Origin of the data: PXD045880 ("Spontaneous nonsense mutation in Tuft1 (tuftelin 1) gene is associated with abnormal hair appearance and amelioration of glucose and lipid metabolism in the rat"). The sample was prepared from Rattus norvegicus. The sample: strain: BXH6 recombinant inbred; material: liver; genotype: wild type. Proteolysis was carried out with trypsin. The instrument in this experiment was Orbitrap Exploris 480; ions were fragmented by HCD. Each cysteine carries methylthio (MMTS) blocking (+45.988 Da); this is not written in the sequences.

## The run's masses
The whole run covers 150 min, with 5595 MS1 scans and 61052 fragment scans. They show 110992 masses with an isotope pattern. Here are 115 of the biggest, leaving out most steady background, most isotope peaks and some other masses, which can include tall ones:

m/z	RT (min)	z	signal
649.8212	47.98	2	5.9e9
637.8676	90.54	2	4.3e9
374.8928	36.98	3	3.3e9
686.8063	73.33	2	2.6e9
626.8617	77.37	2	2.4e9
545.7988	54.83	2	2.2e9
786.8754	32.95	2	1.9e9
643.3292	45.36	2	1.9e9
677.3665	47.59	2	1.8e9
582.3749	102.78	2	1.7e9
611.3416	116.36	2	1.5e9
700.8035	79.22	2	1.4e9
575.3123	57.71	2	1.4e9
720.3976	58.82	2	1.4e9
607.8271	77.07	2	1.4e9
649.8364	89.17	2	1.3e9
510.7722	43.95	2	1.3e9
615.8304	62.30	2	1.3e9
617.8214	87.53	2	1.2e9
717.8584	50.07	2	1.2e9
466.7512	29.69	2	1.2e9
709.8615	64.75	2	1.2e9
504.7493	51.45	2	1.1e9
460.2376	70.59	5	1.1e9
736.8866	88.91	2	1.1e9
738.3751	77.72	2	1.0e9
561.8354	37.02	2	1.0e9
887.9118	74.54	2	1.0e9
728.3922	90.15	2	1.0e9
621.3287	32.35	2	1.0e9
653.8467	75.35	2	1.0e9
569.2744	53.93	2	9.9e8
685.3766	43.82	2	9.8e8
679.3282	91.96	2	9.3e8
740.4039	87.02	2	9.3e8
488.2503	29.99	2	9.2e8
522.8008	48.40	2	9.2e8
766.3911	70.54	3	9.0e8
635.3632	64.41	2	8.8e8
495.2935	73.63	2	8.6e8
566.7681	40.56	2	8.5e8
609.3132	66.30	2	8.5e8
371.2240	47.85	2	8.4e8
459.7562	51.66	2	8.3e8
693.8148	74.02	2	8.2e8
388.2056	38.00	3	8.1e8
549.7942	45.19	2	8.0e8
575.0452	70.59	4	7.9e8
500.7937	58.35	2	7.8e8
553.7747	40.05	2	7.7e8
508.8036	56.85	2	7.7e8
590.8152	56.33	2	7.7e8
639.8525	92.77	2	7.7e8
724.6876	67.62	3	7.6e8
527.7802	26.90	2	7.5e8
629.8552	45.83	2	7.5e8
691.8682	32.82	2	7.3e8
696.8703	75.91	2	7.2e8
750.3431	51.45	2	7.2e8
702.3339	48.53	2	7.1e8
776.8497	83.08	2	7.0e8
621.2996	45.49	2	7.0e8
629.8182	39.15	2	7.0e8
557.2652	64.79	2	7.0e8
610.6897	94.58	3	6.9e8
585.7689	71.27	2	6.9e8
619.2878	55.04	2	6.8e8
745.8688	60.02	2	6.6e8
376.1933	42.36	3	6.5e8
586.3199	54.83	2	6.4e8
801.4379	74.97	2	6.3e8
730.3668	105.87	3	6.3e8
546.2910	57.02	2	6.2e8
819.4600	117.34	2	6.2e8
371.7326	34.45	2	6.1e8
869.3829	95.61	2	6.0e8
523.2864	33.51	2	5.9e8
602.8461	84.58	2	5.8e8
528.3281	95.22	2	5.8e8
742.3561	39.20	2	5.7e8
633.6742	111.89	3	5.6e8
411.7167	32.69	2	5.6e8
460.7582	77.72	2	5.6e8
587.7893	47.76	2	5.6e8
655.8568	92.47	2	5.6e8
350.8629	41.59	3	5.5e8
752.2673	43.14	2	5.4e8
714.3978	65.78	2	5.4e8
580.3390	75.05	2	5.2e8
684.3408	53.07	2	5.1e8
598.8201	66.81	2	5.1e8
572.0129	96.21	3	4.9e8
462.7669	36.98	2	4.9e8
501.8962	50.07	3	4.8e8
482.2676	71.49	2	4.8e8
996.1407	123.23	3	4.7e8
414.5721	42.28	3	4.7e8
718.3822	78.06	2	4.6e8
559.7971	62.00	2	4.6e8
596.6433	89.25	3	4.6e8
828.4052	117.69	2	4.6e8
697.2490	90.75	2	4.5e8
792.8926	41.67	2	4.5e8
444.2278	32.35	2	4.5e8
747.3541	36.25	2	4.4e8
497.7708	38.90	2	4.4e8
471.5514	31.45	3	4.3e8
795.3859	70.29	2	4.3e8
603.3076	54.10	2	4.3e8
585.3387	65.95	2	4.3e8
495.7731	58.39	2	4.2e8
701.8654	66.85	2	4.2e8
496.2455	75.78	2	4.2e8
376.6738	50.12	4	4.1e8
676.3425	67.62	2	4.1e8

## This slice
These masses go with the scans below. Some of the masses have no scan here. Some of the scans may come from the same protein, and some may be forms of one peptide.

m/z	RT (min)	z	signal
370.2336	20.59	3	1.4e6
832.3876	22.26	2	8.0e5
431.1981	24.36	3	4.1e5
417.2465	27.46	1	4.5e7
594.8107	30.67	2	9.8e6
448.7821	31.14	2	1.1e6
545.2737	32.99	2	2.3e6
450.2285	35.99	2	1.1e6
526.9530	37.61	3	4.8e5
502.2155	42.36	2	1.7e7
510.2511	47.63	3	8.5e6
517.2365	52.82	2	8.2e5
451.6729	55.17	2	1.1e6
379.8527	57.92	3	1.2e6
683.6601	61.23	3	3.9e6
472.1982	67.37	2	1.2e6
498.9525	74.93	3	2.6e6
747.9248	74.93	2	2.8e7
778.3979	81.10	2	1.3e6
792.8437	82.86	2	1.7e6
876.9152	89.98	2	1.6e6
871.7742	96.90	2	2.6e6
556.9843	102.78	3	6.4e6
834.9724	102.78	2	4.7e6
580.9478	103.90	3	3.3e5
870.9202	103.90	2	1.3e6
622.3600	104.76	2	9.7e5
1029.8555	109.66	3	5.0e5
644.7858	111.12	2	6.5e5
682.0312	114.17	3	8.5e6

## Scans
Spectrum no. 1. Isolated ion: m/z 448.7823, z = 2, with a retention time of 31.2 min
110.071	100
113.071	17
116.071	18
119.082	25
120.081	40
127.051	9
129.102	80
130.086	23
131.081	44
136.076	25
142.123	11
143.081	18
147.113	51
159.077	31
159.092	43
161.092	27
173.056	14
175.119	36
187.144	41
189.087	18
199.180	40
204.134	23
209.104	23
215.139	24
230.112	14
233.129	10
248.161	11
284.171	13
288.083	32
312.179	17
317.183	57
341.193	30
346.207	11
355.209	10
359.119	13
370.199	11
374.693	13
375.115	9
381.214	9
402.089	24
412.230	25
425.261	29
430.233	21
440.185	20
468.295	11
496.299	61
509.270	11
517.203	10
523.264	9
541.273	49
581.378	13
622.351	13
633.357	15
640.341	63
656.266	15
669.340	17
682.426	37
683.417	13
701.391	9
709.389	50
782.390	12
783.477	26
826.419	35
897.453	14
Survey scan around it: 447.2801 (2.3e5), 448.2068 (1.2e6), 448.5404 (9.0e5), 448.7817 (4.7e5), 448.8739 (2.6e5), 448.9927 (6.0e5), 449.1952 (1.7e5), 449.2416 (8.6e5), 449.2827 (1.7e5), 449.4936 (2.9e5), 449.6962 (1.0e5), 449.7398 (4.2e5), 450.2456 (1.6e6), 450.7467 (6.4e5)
Rank 1: LTTLLAHK, probability 0.99
Source protein: WD repeat-containing protein 91 (Wdr91, B2RYI0)
Matched peaks: 110.071 -> Imm-H, 129.102 -> y1-H2O, 147.113 -> y1, 187.144 -> a2, 682.426 -> y6, 783.477 -> y7, 215.139 -> b2, 130.086 -> y1-NH3, 284.171 -> y2, 581.378 -> y5, 468.295 -> y4, 355.209 -> y3

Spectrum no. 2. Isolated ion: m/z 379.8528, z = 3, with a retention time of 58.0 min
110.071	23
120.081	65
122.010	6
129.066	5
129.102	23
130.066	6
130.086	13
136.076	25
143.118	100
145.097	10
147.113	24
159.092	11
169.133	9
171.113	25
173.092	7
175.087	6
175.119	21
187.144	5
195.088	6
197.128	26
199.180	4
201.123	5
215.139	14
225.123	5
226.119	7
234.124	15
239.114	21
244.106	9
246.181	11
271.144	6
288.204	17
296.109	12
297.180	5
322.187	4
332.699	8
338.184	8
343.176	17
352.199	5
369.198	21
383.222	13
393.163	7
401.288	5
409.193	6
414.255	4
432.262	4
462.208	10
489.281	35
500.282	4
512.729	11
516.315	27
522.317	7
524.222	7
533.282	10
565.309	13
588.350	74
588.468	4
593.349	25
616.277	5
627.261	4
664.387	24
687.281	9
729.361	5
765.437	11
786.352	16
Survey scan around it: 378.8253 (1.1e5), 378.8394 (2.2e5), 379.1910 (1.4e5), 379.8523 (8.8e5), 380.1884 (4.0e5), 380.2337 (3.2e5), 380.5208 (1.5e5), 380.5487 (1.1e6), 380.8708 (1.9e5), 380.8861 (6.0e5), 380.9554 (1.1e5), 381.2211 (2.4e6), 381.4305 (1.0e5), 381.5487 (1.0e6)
Rank 1: LTHVYDLCK, probability 0.99
Source protein: DNA-directed RNA polymerase subunit (Polr2a, D4A5A6)
Matched peaks: 197.128 -> b2-H2O, 136.076 -> Imm-Y, 147.113 -> y1, 110.071 -> Imm-H, 129.102 -> y1-H2O, 786.352 -> y6, 215.139 -> b2, 130.086 -> y1-NH3, 296.109 -> y2, 512.729 -> y8²⁺, 462.208 -> y7²⁺, 687.281 -> y5, 338.184 -> int THV, 524.222 -> y4, 409.193 -> y3, 187.144 -> a2, 729.361 -> b6, 352.199 -> b3

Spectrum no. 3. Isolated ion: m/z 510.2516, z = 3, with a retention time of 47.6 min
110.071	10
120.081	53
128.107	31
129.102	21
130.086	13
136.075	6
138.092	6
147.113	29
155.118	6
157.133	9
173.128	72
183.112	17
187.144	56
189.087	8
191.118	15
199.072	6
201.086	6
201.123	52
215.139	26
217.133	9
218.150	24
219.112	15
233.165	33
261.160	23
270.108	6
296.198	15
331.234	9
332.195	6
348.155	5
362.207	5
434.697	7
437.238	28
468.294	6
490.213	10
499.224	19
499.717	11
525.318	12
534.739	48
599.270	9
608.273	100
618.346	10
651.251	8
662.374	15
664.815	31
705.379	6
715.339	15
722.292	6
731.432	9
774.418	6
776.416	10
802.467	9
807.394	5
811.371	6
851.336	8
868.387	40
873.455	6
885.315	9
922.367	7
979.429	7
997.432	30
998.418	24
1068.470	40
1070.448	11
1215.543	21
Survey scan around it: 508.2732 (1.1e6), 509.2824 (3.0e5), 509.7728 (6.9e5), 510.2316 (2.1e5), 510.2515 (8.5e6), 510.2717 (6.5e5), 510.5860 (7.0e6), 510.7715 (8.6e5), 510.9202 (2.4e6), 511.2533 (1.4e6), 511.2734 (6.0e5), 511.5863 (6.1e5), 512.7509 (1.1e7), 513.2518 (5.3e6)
Rank 1: VTIFAEGCHGHLAK, probability 0.99
Source protein: Electron transfer flavoprotein-ubiquinone oxidoreductase, mitochondrial (Etfdh, Q6UPE1)
Matched peaks: 608.273 -> y11²⁺, 173.128 -> a2, 187.144 -> int TI-CO, 120.081 -> Imm-F, 201.123 -> b2, 534.739 -> y10²⁺, 1068.470 -> y10, 868.387 -> y8, 233.165 -> int IF-CO, 664.815 -> y12²⁺, 997.432 -> y9, 147.113 -> y1, 215.139 -> int TI, 218.150 -> y2, 261.160 -> int IF, 1215.543 -> y11, 129.102 -> y1-H2O, 499.224 -> y9²⁺, 183.112 -> b2-H2O, 219.112 -> int FA, 662.374 -> y6, 296.198 -> b3-H2O, 191.118 -> int FA-CO, 715.339 -> y13²⁺, 130.086 -> y1-NH3, 525.318 -> y5, 490.213 -> y9-H2O²⁺, 110.071 -> Imm-H, 331.234 -> y3, 599.270 -> y11-H2O²⁺, 434.697 -> y8²⁺, 979.429 -> y9-H2O, 332.195 -> int IFA, 811.371 -> y7, 468.294 -> y4, 201.086 -> int AE, 348.155 -> int FAE, 362.207 -> int TIF

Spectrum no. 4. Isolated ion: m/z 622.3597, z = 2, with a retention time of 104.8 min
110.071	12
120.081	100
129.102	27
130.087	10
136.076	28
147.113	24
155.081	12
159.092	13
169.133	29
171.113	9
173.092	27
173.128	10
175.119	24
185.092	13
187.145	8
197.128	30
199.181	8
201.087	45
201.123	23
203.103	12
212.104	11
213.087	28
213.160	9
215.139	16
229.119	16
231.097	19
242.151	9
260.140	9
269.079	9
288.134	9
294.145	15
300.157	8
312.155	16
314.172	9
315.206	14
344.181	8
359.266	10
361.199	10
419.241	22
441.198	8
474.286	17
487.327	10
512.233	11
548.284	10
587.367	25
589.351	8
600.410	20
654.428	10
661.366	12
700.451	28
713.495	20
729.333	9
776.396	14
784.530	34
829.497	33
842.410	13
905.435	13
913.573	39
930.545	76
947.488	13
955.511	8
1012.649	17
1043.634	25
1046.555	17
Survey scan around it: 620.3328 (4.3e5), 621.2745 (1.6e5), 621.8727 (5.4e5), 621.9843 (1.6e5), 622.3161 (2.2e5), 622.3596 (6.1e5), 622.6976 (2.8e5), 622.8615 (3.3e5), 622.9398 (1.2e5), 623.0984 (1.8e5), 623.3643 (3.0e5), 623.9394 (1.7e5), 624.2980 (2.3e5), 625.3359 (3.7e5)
Rank 1: AEITELILWR, probability 0.99
Source protein: Transmembrane protein with metallophosphoesterase domain (Tmppe, A0A8I6A1H4)
Matched peaks: 930.545 -> y7, 201.087 -> b2, 829.497 -> y6, 700.451 -> y5, 173.092 -> a2, 587.367 -> y4, 1043.634 -> y8, 175.119 -> y1, 474.286 -> y3, 159.092 -> Imm-W, 361.199 -> y2, 314.172 -> b3, 344.181 -> int EIT

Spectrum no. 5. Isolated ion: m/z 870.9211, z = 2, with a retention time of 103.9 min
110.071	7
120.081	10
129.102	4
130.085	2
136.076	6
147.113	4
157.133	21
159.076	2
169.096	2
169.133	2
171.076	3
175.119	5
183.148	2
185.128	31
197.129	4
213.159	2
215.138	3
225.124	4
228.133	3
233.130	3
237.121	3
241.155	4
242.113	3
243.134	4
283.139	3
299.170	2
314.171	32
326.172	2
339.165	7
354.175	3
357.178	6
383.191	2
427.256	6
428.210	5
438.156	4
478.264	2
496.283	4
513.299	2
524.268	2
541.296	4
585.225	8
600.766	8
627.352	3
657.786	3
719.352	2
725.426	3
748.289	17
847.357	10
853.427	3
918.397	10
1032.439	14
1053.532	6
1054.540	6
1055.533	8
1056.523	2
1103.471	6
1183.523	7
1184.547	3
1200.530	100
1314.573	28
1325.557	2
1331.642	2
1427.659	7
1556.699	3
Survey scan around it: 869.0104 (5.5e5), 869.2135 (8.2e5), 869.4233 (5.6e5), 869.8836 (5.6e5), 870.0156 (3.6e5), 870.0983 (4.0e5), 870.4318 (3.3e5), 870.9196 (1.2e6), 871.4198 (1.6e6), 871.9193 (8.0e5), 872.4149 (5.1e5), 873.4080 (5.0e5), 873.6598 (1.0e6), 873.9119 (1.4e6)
Rank 1: AIELNPANAVYFCNR, probability 0.99
Source protein: Small glutamine-rich tetratricopeptide repeat-containing protein alpha (Sgta, O70593)
Matched peaks: 1200.530 -> y10, 314.171 -> b3, 185.128 -> b2, 1314.573 -> y11, 157.133 -> a2, 748.289 -> y5, 1032.439 -> y8, 847.357 -> y6, 918.397 -> y7, 120.081 -> Imm-F, 600.766 -> y10²⁺, 585.225 -> y4, 1427.659 -> y12, 339.165 -> int ELN-H2O, 357.178 -> int ELN, 1103.471 -> y9, 427.256 -> b4, 136.076 -> Imm-Y, 175.119 -> y1, 438.156 -> y3, 225.124 -> int IE-H2O, 541.296 -> b5, 243.134 -> int IE, 283.139 -> int NPA, 215.138 -> int IE-CO, 1556.699 -> y13, 228.133 -> int LN, 354.175 -> int PANA, 657.786 -> y11²⁺, 169.096 -> int PA, 524.268 -> b5-NH3, 513.299 -> a5

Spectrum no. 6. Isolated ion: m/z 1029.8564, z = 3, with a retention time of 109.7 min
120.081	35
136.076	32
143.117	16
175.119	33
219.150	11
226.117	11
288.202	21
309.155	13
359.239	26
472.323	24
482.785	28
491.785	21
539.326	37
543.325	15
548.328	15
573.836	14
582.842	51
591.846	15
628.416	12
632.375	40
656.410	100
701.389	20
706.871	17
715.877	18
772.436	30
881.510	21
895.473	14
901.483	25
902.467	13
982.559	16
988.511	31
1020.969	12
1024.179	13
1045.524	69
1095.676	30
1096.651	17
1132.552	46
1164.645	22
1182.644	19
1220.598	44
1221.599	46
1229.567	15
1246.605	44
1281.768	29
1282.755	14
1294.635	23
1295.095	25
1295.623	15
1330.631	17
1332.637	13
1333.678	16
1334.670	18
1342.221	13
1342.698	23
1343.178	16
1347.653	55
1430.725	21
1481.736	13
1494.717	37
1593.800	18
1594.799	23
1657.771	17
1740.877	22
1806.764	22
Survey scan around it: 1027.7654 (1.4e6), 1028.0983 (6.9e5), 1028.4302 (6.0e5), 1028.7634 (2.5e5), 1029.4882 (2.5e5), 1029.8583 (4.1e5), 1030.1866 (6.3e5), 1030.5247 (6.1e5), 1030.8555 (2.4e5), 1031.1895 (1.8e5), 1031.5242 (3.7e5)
Rank 1: RLTATLPQTLSVCYFTNSGSEANDLALR, probability 0.90
Source protein: a variant or close relative of Ethanolamine-phosphate phospho-lyase (Etnppl, M0R7F6)
Matched peaks: 656.410 -> b6, 1045.524 -> y10, 1347.653 -> y13, 582.842 -> b11-H2O²⁺, 1132.552 -> y11, 1246.605 -> y12, 632.375 -> b12-H2O²⁺, 539.326 -> b10-H2O²⁺, 1494.717 -> y14, 120.081 -> Imm-F, 175.119 -> y1, 136.076 -> Imm-Y, 988.511 -> y9, 772.436 -> y7, 1281.768 -> b12, 482.785 -> b9-H2O²⁺, 359.239 -> y3, 901.483 -> y8, 472.323 -> y4, 1594.799 -> b14 M+1, 1740.877 -> b15, 1806.764 -> y16, 288.202 -> y2, 881.510 -> b8, 491.785 -> b9²⁺, 1430.725 -> b13, 701.389 -> y6, 715.877 -> b13²⁺, 1593.800 -> b14, 1330.631 -> y13-NH3, 1657.771 -> y15, 706.871 -> b13-H2O²⁺, 982.559 -> b9, 548.328 -> b10²⁺, 543.325 -> b5, 1229.567 -> y12-NH3, 591.846 -> b11²⁺, 1024.179 -> parent-NH3³⁺, 628.416 -> a6, 226.117 -> int PQ

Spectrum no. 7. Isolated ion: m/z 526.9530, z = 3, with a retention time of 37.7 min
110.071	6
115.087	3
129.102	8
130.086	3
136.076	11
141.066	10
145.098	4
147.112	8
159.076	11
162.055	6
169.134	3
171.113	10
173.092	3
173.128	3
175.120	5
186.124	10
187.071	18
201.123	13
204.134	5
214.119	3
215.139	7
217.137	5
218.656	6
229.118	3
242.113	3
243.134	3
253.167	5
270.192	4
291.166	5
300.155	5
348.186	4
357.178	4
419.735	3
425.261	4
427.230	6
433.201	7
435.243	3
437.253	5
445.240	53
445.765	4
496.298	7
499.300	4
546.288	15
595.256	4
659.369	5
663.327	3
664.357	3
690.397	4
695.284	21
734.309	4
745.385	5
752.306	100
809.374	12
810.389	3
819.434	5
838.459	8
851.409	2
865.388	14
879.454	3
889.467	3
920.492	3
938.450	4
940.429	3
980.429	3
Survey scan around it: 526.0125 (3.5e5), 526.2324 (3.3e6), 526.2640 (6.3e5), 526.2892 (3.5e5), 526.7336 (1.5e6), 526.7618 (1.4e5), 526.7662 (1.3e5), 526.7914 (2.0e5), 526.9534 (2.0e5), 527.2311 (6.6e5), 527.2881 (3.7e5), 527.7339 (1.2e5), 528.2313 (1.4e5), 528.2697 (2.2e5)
Rank 1: LRPPPEETYALHR, probability 0.90
Source protein: Atypical kinase COQ8B, mitochondrial (Coq8b, Q6AY19)
Matched peaks: 136.076 -> Imm-Y, 496.298 -> y4, 110.071 -> Imm-H, 819.434 -> b7, 175.120 -> y1, 659.369 -> y5, 253.167 -> b2-NH3, 425.261 -> y3, 690.397 -> b6, 270.192 -> b2, 889.467 -> y7, 920.492 -> b8
Looks chimeric with: ADIGCTPGSGK, 2+, precursor 526.23. Ions: 147.112 -> y1, 187.071 -> b2, 204.134 -> y2, 291.166 -> y3, 300.155 -> b3, 348.186 -> y4, 357.178 -> b4, 445.240 -> y5, 546.288 -> y6, 695.284 -> y7, 752.306 -> y8, 865.388 -> y9

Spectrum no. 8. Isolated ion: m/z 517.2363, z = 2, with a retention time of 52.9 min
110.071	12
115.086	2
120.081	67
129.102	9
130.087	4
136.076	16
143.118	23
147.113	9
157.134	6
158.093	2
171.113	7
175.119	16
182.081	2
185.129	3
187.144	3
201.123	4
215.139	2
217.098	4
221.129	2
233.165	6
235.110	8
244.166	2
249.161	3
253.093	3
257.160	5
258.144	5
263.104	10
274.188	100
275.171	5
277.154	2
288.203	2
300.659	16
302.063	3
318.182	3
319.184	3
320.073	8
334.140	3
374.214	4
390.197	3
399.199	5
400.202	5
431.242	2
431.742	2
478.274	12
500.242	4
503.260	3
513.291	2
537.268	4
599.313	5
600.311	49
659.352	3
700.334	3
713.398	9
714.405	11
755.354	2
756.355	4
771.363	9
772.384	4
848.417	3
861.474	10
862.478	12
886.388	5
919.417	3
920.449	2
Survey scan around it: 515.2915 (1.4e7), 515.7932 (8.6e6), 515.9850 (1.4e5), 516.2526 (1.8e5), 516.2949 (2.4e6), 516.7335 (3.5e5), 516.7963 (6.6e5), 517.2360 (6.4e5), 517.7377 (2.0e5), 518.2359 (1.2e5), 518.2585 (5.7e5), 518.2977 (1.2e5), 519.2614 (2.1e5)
Rank 1: FDAYFDQK, probability 0.99
Source protein: Choline kinase alpha (Chka, Q01134)
Matched peaks: 120.081 -> Imm-F, 136.076 -> Imm-Y, 263.104 -> b2, 771.363 -> y6, 147.113 -> y1, 129.102 -> y1-H2O, 235.110 -> a2, 886.388 -> y7, 275.171 -> y2, 258.144 -> y2-NH3, 257.160 -> y2-H2O, 537.268 -> y4, 130.087 -> y1-NH3, 334.140 -> b3, 700.334 -> y5, 390.197 -> y3

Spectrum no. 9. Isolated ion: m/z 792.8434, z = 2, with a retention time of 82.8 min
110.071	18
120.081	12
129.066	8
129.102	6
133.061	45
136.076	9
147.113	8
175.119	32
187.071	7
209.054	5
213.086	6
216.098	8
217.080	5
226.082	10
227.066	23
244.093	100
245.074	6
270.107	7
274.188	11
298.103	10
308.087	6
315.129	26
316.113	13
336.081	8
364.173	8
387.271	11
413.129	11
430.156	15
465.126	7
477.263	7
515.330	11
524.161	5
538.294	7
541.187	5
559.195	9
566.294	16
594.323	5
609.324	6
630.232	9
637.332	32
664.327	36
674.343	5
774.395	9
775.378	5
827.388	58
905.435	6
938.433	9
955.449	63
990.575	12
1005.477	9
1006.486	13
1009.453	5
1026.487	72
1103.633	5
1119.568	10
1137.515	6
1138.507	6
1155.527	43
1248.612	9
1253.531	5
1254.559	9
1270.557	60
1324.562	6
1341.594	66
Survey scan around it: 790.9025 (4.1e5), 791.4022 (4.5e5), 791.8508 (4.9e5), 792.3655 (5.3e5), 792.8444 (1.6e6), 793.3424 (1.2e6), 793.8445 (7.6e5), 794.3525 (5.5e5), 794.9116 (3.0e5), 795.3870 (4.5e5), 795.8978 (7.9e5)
Rank 1: DQADEAQYCQLVR, probability 0.99
Source protein: Branched-chain alpha-ketoacid dehydrogenase kinase (Bckdk, Q00972)
Matched peaks: 244.093 -> b2, 1026.487 -> y8, 1341.594 -> y11, 955.449 -> y7, 1270.557 -> y10, 827.388 -> y6, 1155.527 -> y9, 664.327 -> y5, 175.119 -> y1, 315.129 -> b3, 227.066 -> b2-NH3, 430.156 -> b4, 316.113 -> int ADE, 274.188 -> y2, 413.129 -> b4-NH3, 387.271 -> y3, 515.330 -> y4, 226.082 -> b2-H2O, 298.103 -> b3-NH3, 136.076 -> Imm-Y, 559.195 -> b5, 630.232 -> b6, 216.098 -> a2, 187.071 -> int AD, 1324.562 -> y11-NH3, 1138.507 -> y9-NH3, 1137.515 -> y9-H2O, 1009.453 -> y8-NH3, 541.187 -> b5-H2O, 1253.531 -> y10-NH3

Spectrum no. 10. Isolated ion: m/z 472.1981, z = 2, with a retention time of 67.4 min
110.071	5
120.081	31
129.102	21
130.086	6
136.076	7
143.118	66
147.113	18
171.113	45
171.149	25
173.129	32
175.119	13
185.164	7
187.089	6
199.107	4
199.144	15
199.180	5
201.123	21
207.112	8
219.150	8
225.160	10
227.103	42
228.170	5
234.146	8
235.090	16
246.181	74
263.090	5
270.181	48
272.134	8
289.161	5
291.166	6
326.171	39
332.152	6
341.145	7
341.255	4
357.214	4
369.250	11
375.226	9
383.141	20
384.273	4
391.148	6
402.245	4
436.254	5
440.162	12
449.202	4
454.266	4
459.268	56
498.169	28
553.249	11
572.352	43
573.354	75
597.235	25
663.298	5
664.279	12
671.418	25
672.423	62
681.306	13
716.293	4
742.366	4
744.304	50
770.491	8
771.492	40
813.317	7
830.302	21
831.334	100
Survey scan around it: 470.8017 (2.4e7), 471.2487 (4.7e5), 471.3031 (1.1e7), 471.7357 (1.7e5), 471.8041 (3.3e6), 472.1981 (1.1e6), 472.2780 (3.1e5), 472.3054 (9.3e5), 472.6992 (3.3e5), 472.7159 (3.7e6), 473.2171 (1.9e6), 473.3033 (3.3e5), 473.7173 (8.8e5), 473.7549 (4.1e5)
Rank 1: LCQLCSGK, probability 0.90
Source protein: Inhibitor of carbonic anhydrase (Inhca, A0ABK0LXQ3)
Matched peaks: 830.302 -> y7, 129.102 -> y1-H2O, 147.113 -> y1, 235.090 -> a2, 681.306 -> y6, 664.279 -> y6-NH3, 440.162 -> y4, 553.249 -> y5, 130.086 -> y1-NH3, 291.166 -> y3, 332.152 -> y6-H2O²⁺, 391.148 -> b3, 663.298 -> y6-H2O, 263.090 -> b2
Looks chimeric with: GIVVLGINR, 2+, precursor 470.80. Ions: 171.113 -> b2, 175.119 -> y1, 270.181 -> b3, 289.161 -> y2, 369.250 -> b4, 402.245 -> y3, 459.268 -> y4, 572.352 -> y5, 671.418 -> y6, 770.491 -> y7

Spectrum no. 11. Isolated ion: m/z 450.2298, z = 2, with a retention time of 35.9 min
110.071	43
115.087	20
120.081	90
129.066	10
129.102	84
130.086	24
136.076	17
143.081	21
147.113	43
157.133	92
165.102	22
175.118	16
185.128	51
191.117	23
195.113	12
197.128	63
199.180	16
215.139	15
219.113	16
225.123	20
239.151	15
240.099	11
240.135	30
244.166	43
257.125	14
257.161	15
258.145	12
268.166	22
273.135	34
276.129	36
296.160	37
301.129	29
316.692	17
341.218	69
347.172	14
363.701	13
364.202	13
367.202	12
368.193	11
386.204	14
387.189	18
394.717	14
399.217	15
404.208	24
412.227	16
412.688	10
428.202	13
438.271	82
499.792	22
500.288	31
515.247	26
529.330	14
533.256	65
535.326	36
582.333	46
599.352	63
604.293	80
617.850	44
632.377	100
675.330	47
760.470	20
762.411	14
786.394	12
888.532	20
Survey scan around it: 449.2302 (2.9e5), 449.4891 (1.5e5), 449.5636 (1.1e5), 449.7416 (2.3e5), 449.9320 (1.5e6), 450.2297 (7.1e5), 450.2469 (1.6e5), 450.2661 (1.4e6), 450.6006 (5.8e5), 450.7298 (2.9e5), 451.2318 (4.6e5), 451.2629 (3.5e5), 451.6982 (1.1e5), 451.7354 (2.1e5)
Rank 1: (pyro)-QLAAEQEK, probability 0.99
Source protein: Electron transfer flavoprotein-ubiquinone oxidoreductase, mitochondrial (Etfdh, Q6UPE1)
Matched peaks: 129.102 -> y1-H2O, 604.293 -> y5, 533.256 -> y4, 197.128 -> a2, 675.330 -> y6, 147.113 -> y1, 296.160 -> b3, 515.247 -> y4-H2O, 130.086 -> y1-NH3, 268.166 -> a3, 225.123 -> b2, 387.189 -> y3-NH3, 386.204 -> y3-H2O, 367.202 -> b4, 258.145 -> y2-H2O
Looks chimeric with: LAFQQKPPPPPK, 3+, precursor 449.93. Ions: 185.128 -> b2, 244.166 -> y2, 341.218 -> y3, 438.271 -> y4, 535.326 -> y5, 632.377 -> y6, 760.470 -> y7, 888.532 -> y8

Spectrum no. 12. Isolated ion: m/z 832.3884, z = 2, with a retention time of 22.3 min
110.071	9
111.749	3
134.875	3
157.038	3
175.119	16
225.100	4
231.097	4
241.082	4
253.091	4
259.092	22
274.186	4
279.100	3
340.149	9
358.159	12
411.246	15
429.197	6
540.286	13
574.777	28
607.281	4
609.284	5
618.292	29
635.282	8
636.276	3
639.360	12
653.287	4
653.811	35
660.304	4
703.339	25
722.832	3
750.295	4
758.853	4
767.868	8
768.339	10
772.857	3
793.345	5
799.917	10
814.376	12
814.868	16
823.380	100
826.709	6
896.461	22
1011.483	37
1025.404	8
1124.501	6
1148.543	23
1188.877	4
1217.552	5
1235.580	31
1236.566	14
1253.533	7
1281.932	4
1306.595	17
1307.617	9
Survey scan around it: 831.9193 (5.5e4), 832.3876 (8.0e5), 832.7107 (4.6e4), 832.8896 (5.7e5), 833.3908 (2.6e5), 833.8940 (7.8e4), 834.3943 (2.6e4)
Rank 1: EEVASHDQEVEHVR, probability 0.99
Source protein: Cingulin (Cgn, A0ABK0LBY8)
Matched peaks: 823.380 -> parent-H2O²⁺, 1011.483 -> y8, 653.811 -> y11²⁺, 1235.580 -> y10, 618.292 -> y10²⁺, 574.777 -> y9²⁺, 703.339 -> y12²⁺, 1148.543 -> y9, 896.461 -> y7, 259.092 -> b2, 1306.595 -> y11, 175.119 -> y1, 411.246 -> y3, 540.286 -> y4, 639.360 -> y5, 358.159 -> b3, 110.071 -> Imm-H, 340.149 -> b3-H2O, 635.282 -> b6-H2O, 767.868 -> y13²⁺, 1025.404 -> b9, 1253.533 -> b11, 429.197 -> b4, 1124.501 -> b10, 1217.552 -> y10-H2O, 609.284 -> y10-H2O²⁺, 231.097 -> a2, 225.100 -> int SH, 750.295 -> b7-H2O, 253.091 -> int HD, 758.853 -> y13-H2O²⁺, 653.287 -> b6, 274.186 -> y2, 241.082 -> b2-H2O

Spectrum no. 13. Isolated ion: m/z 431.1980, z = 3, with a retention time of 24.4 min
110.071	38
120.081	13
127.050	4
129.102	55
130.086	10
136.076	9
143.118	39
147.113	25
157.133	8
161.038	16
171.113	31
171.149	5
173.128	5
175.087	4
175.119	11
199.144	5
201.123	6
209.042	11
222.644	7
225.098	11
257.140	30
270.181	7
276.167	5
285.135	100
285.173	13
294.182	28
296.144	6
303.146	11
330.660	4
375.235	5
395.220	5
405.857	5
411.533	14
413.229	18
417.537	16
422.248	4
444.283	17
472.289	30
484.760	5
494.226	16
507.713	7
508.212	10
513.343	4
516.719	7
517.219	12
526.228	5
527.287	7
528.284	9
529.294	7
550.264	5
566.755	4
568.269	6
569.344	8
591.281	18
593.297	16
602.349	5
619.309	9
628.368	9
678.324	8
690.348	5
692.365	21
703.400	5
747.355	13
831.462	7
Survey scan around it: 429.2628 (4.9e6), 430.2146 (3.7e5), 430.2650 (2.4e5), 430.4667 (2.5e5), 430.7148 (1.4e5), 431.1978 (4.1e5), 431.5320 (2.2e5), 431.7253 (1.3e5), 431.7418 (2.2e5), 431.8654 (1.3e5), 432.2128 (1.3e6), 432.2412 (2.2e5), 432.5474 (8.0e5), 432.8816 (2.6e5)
Rank 1: SCSHQTSAPSLK, probability 0.99
Source protein: Ras-related GTP-binding protein (Rragc, A0ABK0LH83)
Matched peaks: 129.102 -> y1-H2O, 110.071 -> Imm-H, 147.113 -> y1, 444.283 -> y4, 209.042 -> a2, 130.086 -> y1-NH3, 528.284 -> y10²⁺, 222.644 -> y4²⁺, 831.462 -> y8, 602.349 -> y6, 703.400 -> y7, 484.760 -> y9²⁺

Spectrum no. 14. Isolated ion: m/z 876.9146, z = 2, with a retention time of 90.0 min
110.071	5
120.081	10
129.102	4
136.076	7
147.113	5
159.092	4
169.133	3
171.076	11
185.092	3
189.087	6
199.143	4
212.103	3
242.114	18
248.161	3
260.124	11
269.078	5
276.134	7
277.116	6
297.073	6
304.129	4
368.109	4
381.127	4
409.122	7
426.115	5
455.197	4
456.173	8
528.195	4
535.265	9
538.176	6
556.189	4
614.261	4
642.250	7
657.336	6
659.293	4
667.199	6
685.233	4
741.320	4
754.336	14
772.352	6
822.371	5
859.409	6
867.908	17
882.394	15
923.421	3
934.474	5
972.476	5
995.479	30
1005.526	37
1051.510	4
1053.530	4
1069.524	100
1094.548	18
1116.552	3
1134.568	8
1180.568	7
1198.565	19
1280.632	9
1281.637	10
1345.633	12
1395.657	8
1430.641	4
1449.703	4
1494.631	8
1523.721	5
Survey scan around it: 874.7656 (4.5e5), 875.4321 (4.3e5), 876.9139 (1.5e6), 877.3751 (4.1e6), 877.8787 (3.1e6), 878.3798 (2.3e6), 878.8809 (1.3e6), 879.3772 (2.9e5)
Rank 1: QTQDWVLQSFEESR, probability 0.99
Source protein: Cingulin (Cgn, A0ABK0LBY8)
Matched peaks: 995.479 -> y8, 1094.548 -> y9, 867.908 -> parent-H2O²⁺, 882.394 -> y7, 754.336 -> y6, 1281.637 -> y10 M+1, 120.081 -> Imm-F, 1280.632 -> y10, 456.173 -> b4-NH3, 1395.657 -> y11, 642.250 -> b5-NH3, 1523.721 -> y12, 159.092 -> Imm-W, 741.320 -> b6-NH3, 212.103 -> b2-H2O
Looks chimeric with: TSACFEPSLDYM(ox)VTK, 2+, precursor 877.38. Ions: 147.113 -> y1, 189.087 -> b2, 248.161 -> y2, 260.124 -> b3, 409.122 -> b4, 556.189 -> b5, 685.233 -> b6, 772.352 -> y6, 972.476 -> y8, 1069.524 -> y9, 1198.565 -> y10, 1345.633 -> y11, 1494.631 -> y12

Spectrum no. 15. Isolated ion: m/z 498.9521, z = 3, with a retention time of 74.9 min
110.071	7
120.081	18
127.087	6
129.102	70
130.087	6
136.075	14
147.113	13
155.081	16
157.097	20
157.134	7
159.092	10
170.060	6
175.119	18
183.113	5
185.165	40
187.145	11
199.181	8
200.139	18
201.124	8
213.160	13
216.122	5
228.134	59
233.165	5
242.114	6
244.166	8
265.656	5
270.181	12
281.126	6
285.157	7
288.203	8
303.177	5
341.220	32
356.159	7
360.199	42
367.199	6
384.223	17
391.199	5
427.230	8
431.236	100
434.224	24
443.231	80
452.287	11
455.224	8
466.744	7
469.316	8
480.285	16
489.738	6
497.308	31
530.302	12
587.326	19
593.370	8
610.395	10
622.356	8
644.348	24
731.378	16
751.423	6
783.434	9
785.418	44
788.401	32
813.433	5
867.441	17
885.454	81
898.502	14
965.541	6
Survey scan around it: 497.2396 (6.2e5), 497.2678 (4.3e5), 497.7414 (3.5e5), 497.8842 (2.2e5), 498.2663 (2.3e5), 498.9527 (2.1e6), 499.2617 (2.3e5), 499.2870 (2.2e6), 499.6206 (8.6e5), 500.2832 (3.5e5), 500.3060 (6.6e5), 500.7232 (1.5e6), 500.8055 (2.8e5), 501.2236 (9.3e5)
Rank 1: GVINIIPGSGGVAGQR, probability 0.99
Source protein: 10-formyltetrahydrofolate dehydrogenase (Aldh1l2, A0A8I5ZRH3)
Matched peaks: 431.236 -> y4, 885.454 -> y10, 443.231 -> y10²⁺, 129.102 -> a2, 228.134 -> int IN, 360.199 -> y3, 185.165 -> int VI-CO, 788.401 -> y9, 341.220 -> int INI, 497.308 -> b5, 434.224 -> y10-H2O²⁺, 644.348 -> y7, 157.097 -> b2, 587.326 -> y6, 200.139 -> int IN-CO, 175.119 -> y1, 384.223 -> b4, 867.441 -> y10-H2O, 731.378 -> y8, 480.285 -> b5-NH3, 155.081 -> int PG, 213.160 -> int VI, 270.181 -> b3, 530.302 -> y5, 610.395 -> b6, 469.316 -> a5, 593.370 -> b6-NH3, 455.224 -> int PGSGGV, 285.157 -> int GGVA, 356.159 -> int PGSGG, 242.114 -> int PGS, 127.087 -> int PG-CO, 965.541 -> b11, 367.199 -> b4-NH3, 216.122 -> y4²⁺, 265.656 -> y5²⁺, 303.177 -> y2

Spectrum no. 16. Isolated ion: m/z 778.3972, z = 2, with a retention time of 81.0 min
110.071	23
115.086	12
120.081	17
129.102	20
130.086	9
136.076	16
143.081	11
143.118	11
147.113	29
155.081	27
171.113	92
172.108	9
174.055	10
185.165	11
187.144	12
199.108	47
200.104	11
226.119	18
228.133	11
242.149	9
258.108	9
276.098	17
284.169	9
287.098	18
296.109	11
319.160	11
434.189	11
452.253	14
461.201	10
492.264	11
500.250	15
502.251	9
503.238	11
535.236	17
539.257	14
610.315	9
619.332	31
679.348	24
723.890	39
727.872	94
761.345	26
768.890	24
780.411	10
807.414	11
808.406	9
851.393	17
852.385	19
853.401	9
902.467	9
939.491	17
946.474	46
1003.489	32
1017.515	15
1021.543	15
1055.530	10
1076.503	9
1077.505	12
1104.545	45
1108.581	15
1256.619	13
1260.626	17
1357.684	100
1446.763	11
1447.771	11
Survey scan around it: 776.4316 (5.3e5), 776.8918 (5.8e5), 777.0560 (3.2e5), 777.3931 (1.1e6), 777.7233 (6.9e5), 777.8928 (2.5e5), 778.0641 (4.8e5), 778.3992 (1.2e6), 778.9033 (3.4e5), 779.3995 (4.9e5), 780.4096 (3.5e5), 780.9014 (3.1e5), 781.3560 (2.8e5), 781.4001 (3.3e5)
Rank 1: TPPGVSAPTEPLLCK, probability 0.99
Source protein: RNA-binding motif, single-stranded-interacting protein 1 (Rbms1, Q5PQP1)
Matched peaks: 1357.684 -> y13, 727.872 -> y14²⁺, 171.113 -> a2, 199.108 -> b2, 946.474 -> y8, 1104.545 -> y10, 619.332 -> y5, 147.113 -> y1, 155.081 -> int PG, 679.348 -> y13²⁺, 129.102 -> y1-H2O, 1260.626 -> y12, 500.250 -> y9-H2O²⁺, 1017.515 -> y9, 452.253 -> b5, 296.109 -> y2, 130.086 -> y1-NH3, 808.406 -> b9, 610.315 -> b7

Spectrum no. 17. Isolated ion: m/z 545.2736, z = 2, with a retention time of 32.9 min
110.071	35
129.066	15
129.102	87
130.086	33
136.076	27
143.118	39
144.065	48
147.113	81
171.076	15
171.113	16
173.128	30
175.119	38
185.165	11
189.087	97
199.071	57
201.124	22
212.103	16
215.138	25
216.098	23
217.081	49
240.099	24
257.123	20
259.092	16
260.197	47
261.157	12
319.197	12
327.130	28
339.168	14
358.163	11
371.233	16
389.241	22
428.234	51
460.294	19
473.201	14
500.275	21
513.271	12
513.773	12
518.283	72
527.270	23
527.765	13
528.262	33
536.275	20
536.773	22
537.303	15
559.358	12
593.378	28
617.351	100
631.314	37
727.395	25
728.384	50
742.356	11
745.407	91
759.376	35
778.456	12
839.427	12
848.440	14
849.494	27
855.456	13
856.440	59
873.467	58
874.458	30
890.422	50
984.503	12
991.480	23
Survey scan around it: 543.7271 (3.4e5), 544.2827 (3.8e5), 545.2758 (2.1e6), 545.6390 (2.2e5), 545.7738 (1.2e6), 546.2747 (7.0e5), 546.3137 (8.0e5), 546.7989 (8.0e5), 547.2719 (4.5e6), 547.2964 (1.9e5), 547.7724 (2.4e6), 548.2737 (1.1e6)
Rank 1: DTQQVEELK, probability 0.99
Source protein: Cingulin (Cgn, A0ABK0LBY8)
Matched peaks: 617.351 -> y5, 189.087 -> a2, 745.407 -> y6, 129.102 -> y1-H2O, 147.113 -> y1, 518.283 -> y4, 856.440 -> y7-NH3, 873.467 -> y7, 199.071 -> b2-H2O, 428.234 -> y7-H2O²⁺, 728.384 -> y6-NH3, 217.081 -> b2, 260.197 -> y2, 130.086 -> y1-NH3, 327.130 -> b3-H2O, 727.395 -> y6-H2O, 536.773 -> parent-H2O²⁺ M+1, 389.241 -> y3, 500.275 -> y4-H2O, 536.275 -> parent-H2O²⁺, 257.123 -> int QQ, 259.092 -> int EE, 371.233 -> y3-H2O, 473.201 -> b4, 855.456 -> y7-H2O, 358.163 -> int VEE

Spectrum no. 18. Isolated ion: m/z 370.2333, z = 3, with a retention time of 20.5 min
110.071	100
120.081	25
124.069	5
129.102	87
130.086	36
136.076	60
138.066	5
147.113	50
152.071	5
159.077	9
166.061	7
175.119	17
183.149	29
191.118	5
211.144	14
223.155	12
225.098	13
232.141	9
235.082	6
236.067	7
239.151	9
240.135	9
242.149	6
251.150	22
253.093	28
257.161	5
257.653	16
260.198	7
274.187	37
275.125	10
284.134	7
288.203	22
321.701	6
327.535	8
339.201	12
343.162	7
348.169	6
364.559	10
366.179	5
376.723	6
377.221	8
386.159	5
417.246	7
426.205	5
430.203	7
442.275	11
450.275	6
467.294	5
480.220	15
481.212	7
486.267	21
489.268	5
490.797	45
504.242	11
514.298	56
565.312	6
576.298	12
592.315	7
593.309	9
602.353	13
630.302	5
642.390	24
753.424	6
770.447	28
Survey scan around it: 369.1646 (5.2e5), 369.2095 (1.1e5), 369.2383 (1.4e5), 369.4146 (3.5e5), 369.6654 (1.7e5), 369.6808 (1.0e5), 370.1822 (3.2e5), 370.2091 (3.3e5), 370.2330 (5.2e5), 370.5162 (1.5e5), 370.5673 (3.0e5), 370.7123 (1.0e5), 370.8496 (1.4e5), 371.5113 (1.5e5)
Rank 1: KPLQKPEIR, probability 0.99
Source protein: Hepatic triacylglycerol lipase (Lipc, A0A0G2K6S7)
Matched peaks: 514.298 -> y4, 490.797 -> y8²⁺, 770.447 -> y6, 642.390 -> y5, 288.203 -> y2, 175.119 -> y1, 257.653 -> y4²⁺, 339.201 -> int PLQ, 442.275 -> y7²⁺, 364.559 -> parent-NH3³⁺, 377.221 -> y6-NH3²⁺, 327.535 -> y8³⁺, 417.246 -> y3, 450.275 -> b4-NH3, 376.723 -> y6-H2O²⁺, 321.701 -> y5²⁺, 753.424 -> y6-NH3, 467.294 -> b4

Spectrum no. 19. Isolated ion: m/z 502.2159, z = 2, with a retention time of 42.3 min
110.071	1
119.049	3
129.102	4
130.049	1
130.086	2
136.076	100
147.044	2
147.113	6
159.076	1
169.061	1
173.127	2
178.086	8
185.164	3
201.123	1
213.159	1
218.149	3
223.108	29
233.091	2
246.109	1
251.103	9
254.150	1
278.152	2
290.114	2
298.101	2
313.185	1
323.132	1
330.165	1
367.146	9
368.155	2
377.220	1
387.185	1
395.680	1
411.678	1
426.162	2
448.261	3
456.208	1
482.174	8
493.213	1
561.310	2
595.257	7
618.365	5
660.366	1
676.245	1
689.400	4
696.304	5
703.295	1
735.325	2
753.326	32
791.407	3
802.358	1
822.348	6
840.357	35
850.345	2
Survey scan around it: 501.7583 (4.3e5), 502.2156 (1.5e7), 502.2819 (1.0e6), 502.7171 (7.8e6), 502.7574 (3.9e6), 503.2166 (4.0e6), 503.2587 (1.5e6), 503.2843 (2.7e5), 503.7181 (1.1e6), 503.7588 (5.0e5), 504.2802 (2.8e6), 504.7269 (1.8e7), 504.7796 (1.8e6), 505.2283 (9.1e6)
Rank 1: YSGTLDCAK, probability 0.99
Source protein: Mitochondrial carnitine/acylcarnitine carrier protein (Slc25a20, A6I375)
Matched peaks: 136.076 -> Imm-Y, 840.357 -> y8, 753.326 -> y7, 223.108 -> a2, 251.103 -> b2, 367.146 -> y3, 482.174 -> y4, 595.257 -> y5, 147.113 -> y1, 822.348 -> y8-H2O, 696.304 -> y6, 129.102 -> y1-H2O, 218.149 -> y2, 233.091 -> b2-H2O, 290.114 -> b3-H2O, 130.086 -> y1-NH3, 411.678 -> y8-H2O²⁺, 159.076 -> int GT, 246.109 -> int SGT, 201.123 -> y2-NH3, 330.165 -> int TLD, 387.185 -> int GTLD, 493.213 -> parent-H2O²⁺

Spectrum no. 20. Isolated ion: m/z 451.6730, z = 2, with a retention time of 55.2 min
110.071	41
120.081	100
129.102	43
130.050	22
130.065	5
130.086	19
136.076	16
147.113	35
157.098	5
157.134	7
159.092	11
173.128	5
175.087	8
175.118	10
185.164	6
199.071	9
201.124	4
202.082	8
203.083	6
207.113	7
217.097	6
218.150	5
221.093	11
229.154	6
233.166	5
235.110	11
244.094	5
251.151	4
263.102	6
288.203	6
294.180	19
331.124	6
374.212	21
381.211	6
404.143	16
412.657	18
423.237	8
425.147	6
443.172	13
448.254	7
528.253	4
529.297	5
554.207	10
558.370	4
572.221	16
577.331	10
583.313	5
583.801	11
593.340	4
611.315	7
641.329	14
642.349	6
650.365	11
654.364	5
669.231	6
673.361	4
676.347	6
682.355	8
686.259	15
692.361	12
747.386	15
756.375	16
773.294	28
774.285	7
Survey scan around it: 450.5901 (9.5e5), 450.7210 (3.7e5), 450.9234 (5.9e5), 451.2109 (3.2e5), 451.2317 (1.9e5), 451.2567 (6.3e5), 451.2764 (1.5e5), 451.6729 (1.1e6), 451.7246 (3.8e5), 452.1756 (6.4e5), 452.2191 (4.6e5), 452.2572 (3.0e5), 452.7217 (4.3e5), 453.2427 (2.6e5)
Rank 1: (ac)-SSNECFK, probability 0.99
Source protein: CCHC-type zinc finger nucleic acid binding protein (Cnbp, P62634)
Matched peaks: 120.081 -> Imm-F, 129.102 -> y1-H2O, 147.113 -> y1, 773.294 -> y6, 130.050 -> b1, 130.086 -> y1-NH3, 294.180 -> y2, 572.221 -> y4, 686.259 -> y5, 443.172 -> y3, 554.207 -> y4-H2O, 199.071 -> b2-H2O, 669.231 -> y5-NH3, 331.124 -> b3

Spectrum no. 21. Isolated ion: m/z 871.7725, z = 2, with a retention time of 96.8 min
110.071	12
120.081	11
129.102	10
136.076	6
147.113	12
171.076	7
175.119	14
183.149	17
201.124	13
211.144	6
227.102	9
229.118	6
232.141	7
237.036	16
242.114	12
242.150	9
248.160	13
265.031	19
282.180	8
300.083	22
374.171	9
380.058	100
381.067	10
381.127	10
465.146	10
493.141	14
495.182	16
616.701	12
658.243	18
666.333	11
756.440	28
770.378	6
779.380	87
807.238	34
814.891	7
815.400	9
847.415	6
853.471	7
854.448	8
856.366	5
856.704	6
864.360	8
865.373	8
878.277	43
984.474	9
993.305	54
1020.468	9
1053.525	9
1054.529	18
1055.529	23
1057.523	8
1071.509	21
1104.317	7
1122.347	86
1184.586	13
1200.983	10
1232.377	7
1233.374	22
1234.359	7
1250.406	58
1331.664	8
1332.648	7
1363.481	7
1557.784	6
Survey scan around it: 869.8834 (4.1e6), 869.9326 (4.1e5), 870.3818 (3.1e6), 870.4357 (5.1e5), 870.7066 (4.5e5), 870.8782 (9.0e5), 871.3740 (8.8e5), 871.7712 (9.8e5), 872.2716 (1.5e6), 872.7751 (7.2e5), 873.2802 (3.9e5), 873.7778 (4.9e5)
Rank 1: DCDLQEDACYNCGR, probability 0.99
Source protein: CCHC-type zinc finger nucleic acid binding protein (Cnbp, P62634)
Matched peaks: 380.058 -> b3, 1122.347 -> y9, 1250.406 -> y10, 993.305 -> y8, 878.277 -> y7, 807.238 -> y6, 1233.374 -> y10-NH3, 265.031 -> b2, 658.243 -> y5, 495.182 -> y4, 237.036 -> a2, 175.119 -> y1, 493.141 -> b4, 201.124 -> int DL-CO, 616.701 -> y10-H2O²⁺, 465.146 -> a4, 242.150 -> int LQ, 1363.481 -> y11, 232.141 -> y2, 229.118 -> int DL, 136.076 -> Imm-Y

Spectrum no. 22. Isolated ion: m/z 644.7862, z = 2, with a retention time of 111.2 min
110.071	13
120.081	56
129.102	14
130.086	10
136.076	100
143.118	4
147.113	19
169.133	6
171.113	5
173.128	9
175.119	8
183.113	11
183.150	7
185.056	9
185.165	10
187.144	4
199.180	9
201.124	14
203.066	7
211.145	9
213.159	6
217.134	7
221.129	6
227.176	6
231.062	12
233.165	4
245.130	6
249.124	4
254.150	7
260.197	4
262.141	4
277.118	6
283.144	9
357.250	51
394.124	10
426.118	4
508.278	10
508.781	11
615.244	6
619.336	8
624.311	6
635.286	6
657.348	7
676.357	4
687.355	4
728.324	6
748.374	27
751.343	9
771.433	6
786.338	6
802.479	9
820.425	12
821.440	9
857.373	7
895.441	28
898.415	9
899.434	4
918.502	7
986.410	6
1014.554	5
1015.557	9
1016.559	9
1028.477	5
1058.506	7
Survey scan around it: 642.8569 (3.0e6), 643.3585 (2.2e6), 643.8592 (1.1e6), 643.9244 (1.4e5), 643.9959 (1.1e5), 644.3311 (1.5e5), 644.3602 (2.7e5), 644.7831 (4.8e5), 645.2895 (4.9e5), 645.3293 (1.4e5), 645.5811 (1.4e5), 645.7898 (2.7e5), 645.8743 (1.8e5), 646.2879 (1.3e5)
Rank 1: DDYFECIPLK, probability 0.99
Source protein: Calmin (Clmn, A0A8I5ZQ75)
Matched peaks: 136.076 -> Imm-Y, 120.081 -> Imm-F, 357.250 -> y3, 895.441 -> y7, 748.374 -> y6, 147.113 -> y1, 129.102 -> y1-H2O, 231.062 -> b2, 394.124 -> b3, 130.086 -> y1-NH3, 211.145 -> int IP, 619.336 -> y5, 203.066 -> a2, 183.150 -> int IP-CO, 1058.506 -> y8, 277.118 -> int FE, 426.118 -> int FEC, 249.124 -> int FE-CO, 260.197 -> y2

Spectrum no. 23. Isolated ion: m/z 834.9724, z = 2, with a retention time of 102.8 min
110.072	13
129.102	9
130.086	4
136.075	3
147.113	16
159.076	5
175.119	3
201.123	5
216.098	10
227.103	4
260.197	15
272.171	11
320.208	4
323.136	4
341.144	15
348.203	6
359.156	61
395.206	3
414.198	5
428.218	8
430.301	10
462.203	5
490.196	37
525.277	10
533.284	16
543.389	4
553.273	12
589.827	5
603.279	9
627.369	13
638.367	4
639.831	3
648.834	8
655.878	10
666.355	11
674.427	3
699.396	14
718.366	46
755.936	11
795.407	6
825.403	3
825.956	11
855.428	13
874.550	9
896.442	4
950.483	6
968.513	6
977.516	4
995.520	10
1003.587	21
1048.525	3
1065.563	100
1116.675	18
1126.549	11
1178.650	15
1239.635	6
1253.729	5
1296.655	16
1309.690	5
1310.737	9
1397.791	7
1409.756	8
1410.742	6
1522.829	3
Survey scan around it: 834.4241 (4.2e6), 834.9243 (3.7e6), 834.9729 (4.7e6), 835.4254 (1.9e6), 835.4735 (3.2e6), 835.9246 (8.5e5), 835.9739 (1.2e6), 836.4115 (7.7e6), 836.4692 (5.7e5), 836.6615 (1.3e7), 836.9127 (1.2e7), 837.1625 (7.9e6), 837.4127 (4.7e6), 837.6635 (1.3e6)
Rank 1: SALSGHLETVMLGLLK, probability 0.99
Source protein: Annexin A2 (Anxa2, Q07936)
Matched peaks: 1003.587 -> y9, 1116.675 -> y10, 147.113 -> y1, 1296.655 -> b13, 260.197 -> y2, 699.396 -> y13²⁺, 627.369 -> y11²⁺, 110.072 -> Imm-H, 553.273 -> b6, 1126.549 -> b11, 666.355 -> b7, 755.936 -> y14²⁺, 825.956 -> parent-H2O²⁺, 525.277 -> a6, 430.301 -> y4, 995.520 -> b10, 655.878 -> y12²⁺, 874.550 -> y8, 1310.737 -> y12, 129.102 -> y1-H2O, 648.834 -> b13²⁺, 1409.756 -> b14, 1397.791 -> y13, 1239.635 -> b12, 795.407 -> b8, 159.076 -> b2, 1253.729 -> y11, 201.123 -> int LS, 543.389 -> y5, 977.516 -> b10-H2O, 130.086 -> y1-NH3, 896.442 -> b9, 674.427 -> y6, 1522.829 -> b15, 639.831 -> b13-H2O²⁺, 395.206 -> int LSGH

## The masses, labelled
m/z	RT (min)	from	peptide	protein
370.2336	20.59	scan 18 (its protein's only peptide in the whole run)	KPLQKPEIR	Lipc (rests on one peptide)
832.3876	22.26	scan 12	EEVASHDQEVEHVR	Cgn
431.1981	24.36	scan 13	SCSHQTSAPSLK	Rragc
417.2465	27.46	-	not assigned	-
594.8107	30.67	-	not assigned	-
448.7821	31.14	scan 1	LTTLLAHK	Wdr91
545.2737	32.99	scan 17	DTQQVEELK	Cgn
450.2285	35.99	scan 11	(pyro)-QLAAEQEK	Etfdh
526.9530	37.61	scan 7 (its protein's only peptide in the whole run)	LRPPPEETYALHR	Coq8b (rests on one peptide)
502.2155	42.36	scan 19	YSGTLDCAK	Slc25a20
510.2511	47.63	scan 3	VTIFAEGCHGHLAK	Etfdh
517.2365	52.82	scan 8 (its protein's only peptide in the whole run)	FDAYFDQK	Chka (rests on one peptide)
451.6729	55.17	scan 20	(ac)-SSNECFK	Cnbp
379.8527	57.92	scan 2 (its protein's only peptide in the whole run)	LTHVYDLCK	Polr2a (rests on one peptide)
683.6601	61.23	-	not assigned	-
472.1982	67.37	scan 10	LCQLCSGK	Inhca
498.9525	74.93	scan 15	GVINIIPGSGGVAGQR	Aldh1l2
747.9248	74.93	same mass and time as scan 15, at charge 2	GVINIIPGSGGVAGQR	Aldh1l2
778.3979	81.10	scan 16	TPPGVSAPTEPLLCK	Rbms1
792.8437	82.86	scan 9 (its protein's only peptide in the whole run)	DQADEAQYCQLVR	Bckdk (rests on one peptide)
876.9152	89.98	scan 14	QTQDWVLQSFEESR	Cgn
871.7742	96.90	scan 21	DCDLQEDACYNCGR	Cnbp
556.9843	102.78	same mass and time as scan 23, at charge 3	SALSGHLETVMLGLLK	Anxa2
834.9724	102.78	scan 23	SALSGHLETVMLGLLK	Anxa2
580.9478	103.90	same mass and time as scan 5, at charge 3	AIELNPANAVYFCNR	Sgta
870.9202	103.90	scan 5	AIELNPANAVYFCNR	Sgta
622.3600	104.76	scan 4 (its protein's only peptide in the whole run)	AEITELILWR	Tmppe (rests on one peptide)
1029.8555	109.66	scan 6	RLTATLPQTLSVCYFTNSGSEANDLALR	a variant or close relative of Etnppl
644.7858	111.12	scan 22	DDYFECIPLK	Clmn
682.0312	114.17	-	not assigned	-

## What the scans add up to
- Scans 3 and 11: 2 peptides of Electron transfer flavoprotein-ubiquinone oxidoreductase, mitochondrial (Etfdh, Q6UPE1). These scans cover residues 88-95 and 240-253 of its 616 residues.
- Scans 12, 14 and 17: 3 peptides of Cingulin (Cgn, A0ABK0LBY8). These scans cover residues 262-275, 516-529 and 633-641 of its 1213 residues.
- Scans 20 and 21: 2 peptides of CCHC-type zinc finger nucleic acid binding protein (Cnbp, P62634). These scans cover residues 2-8 and 66-79 of its 177 residues.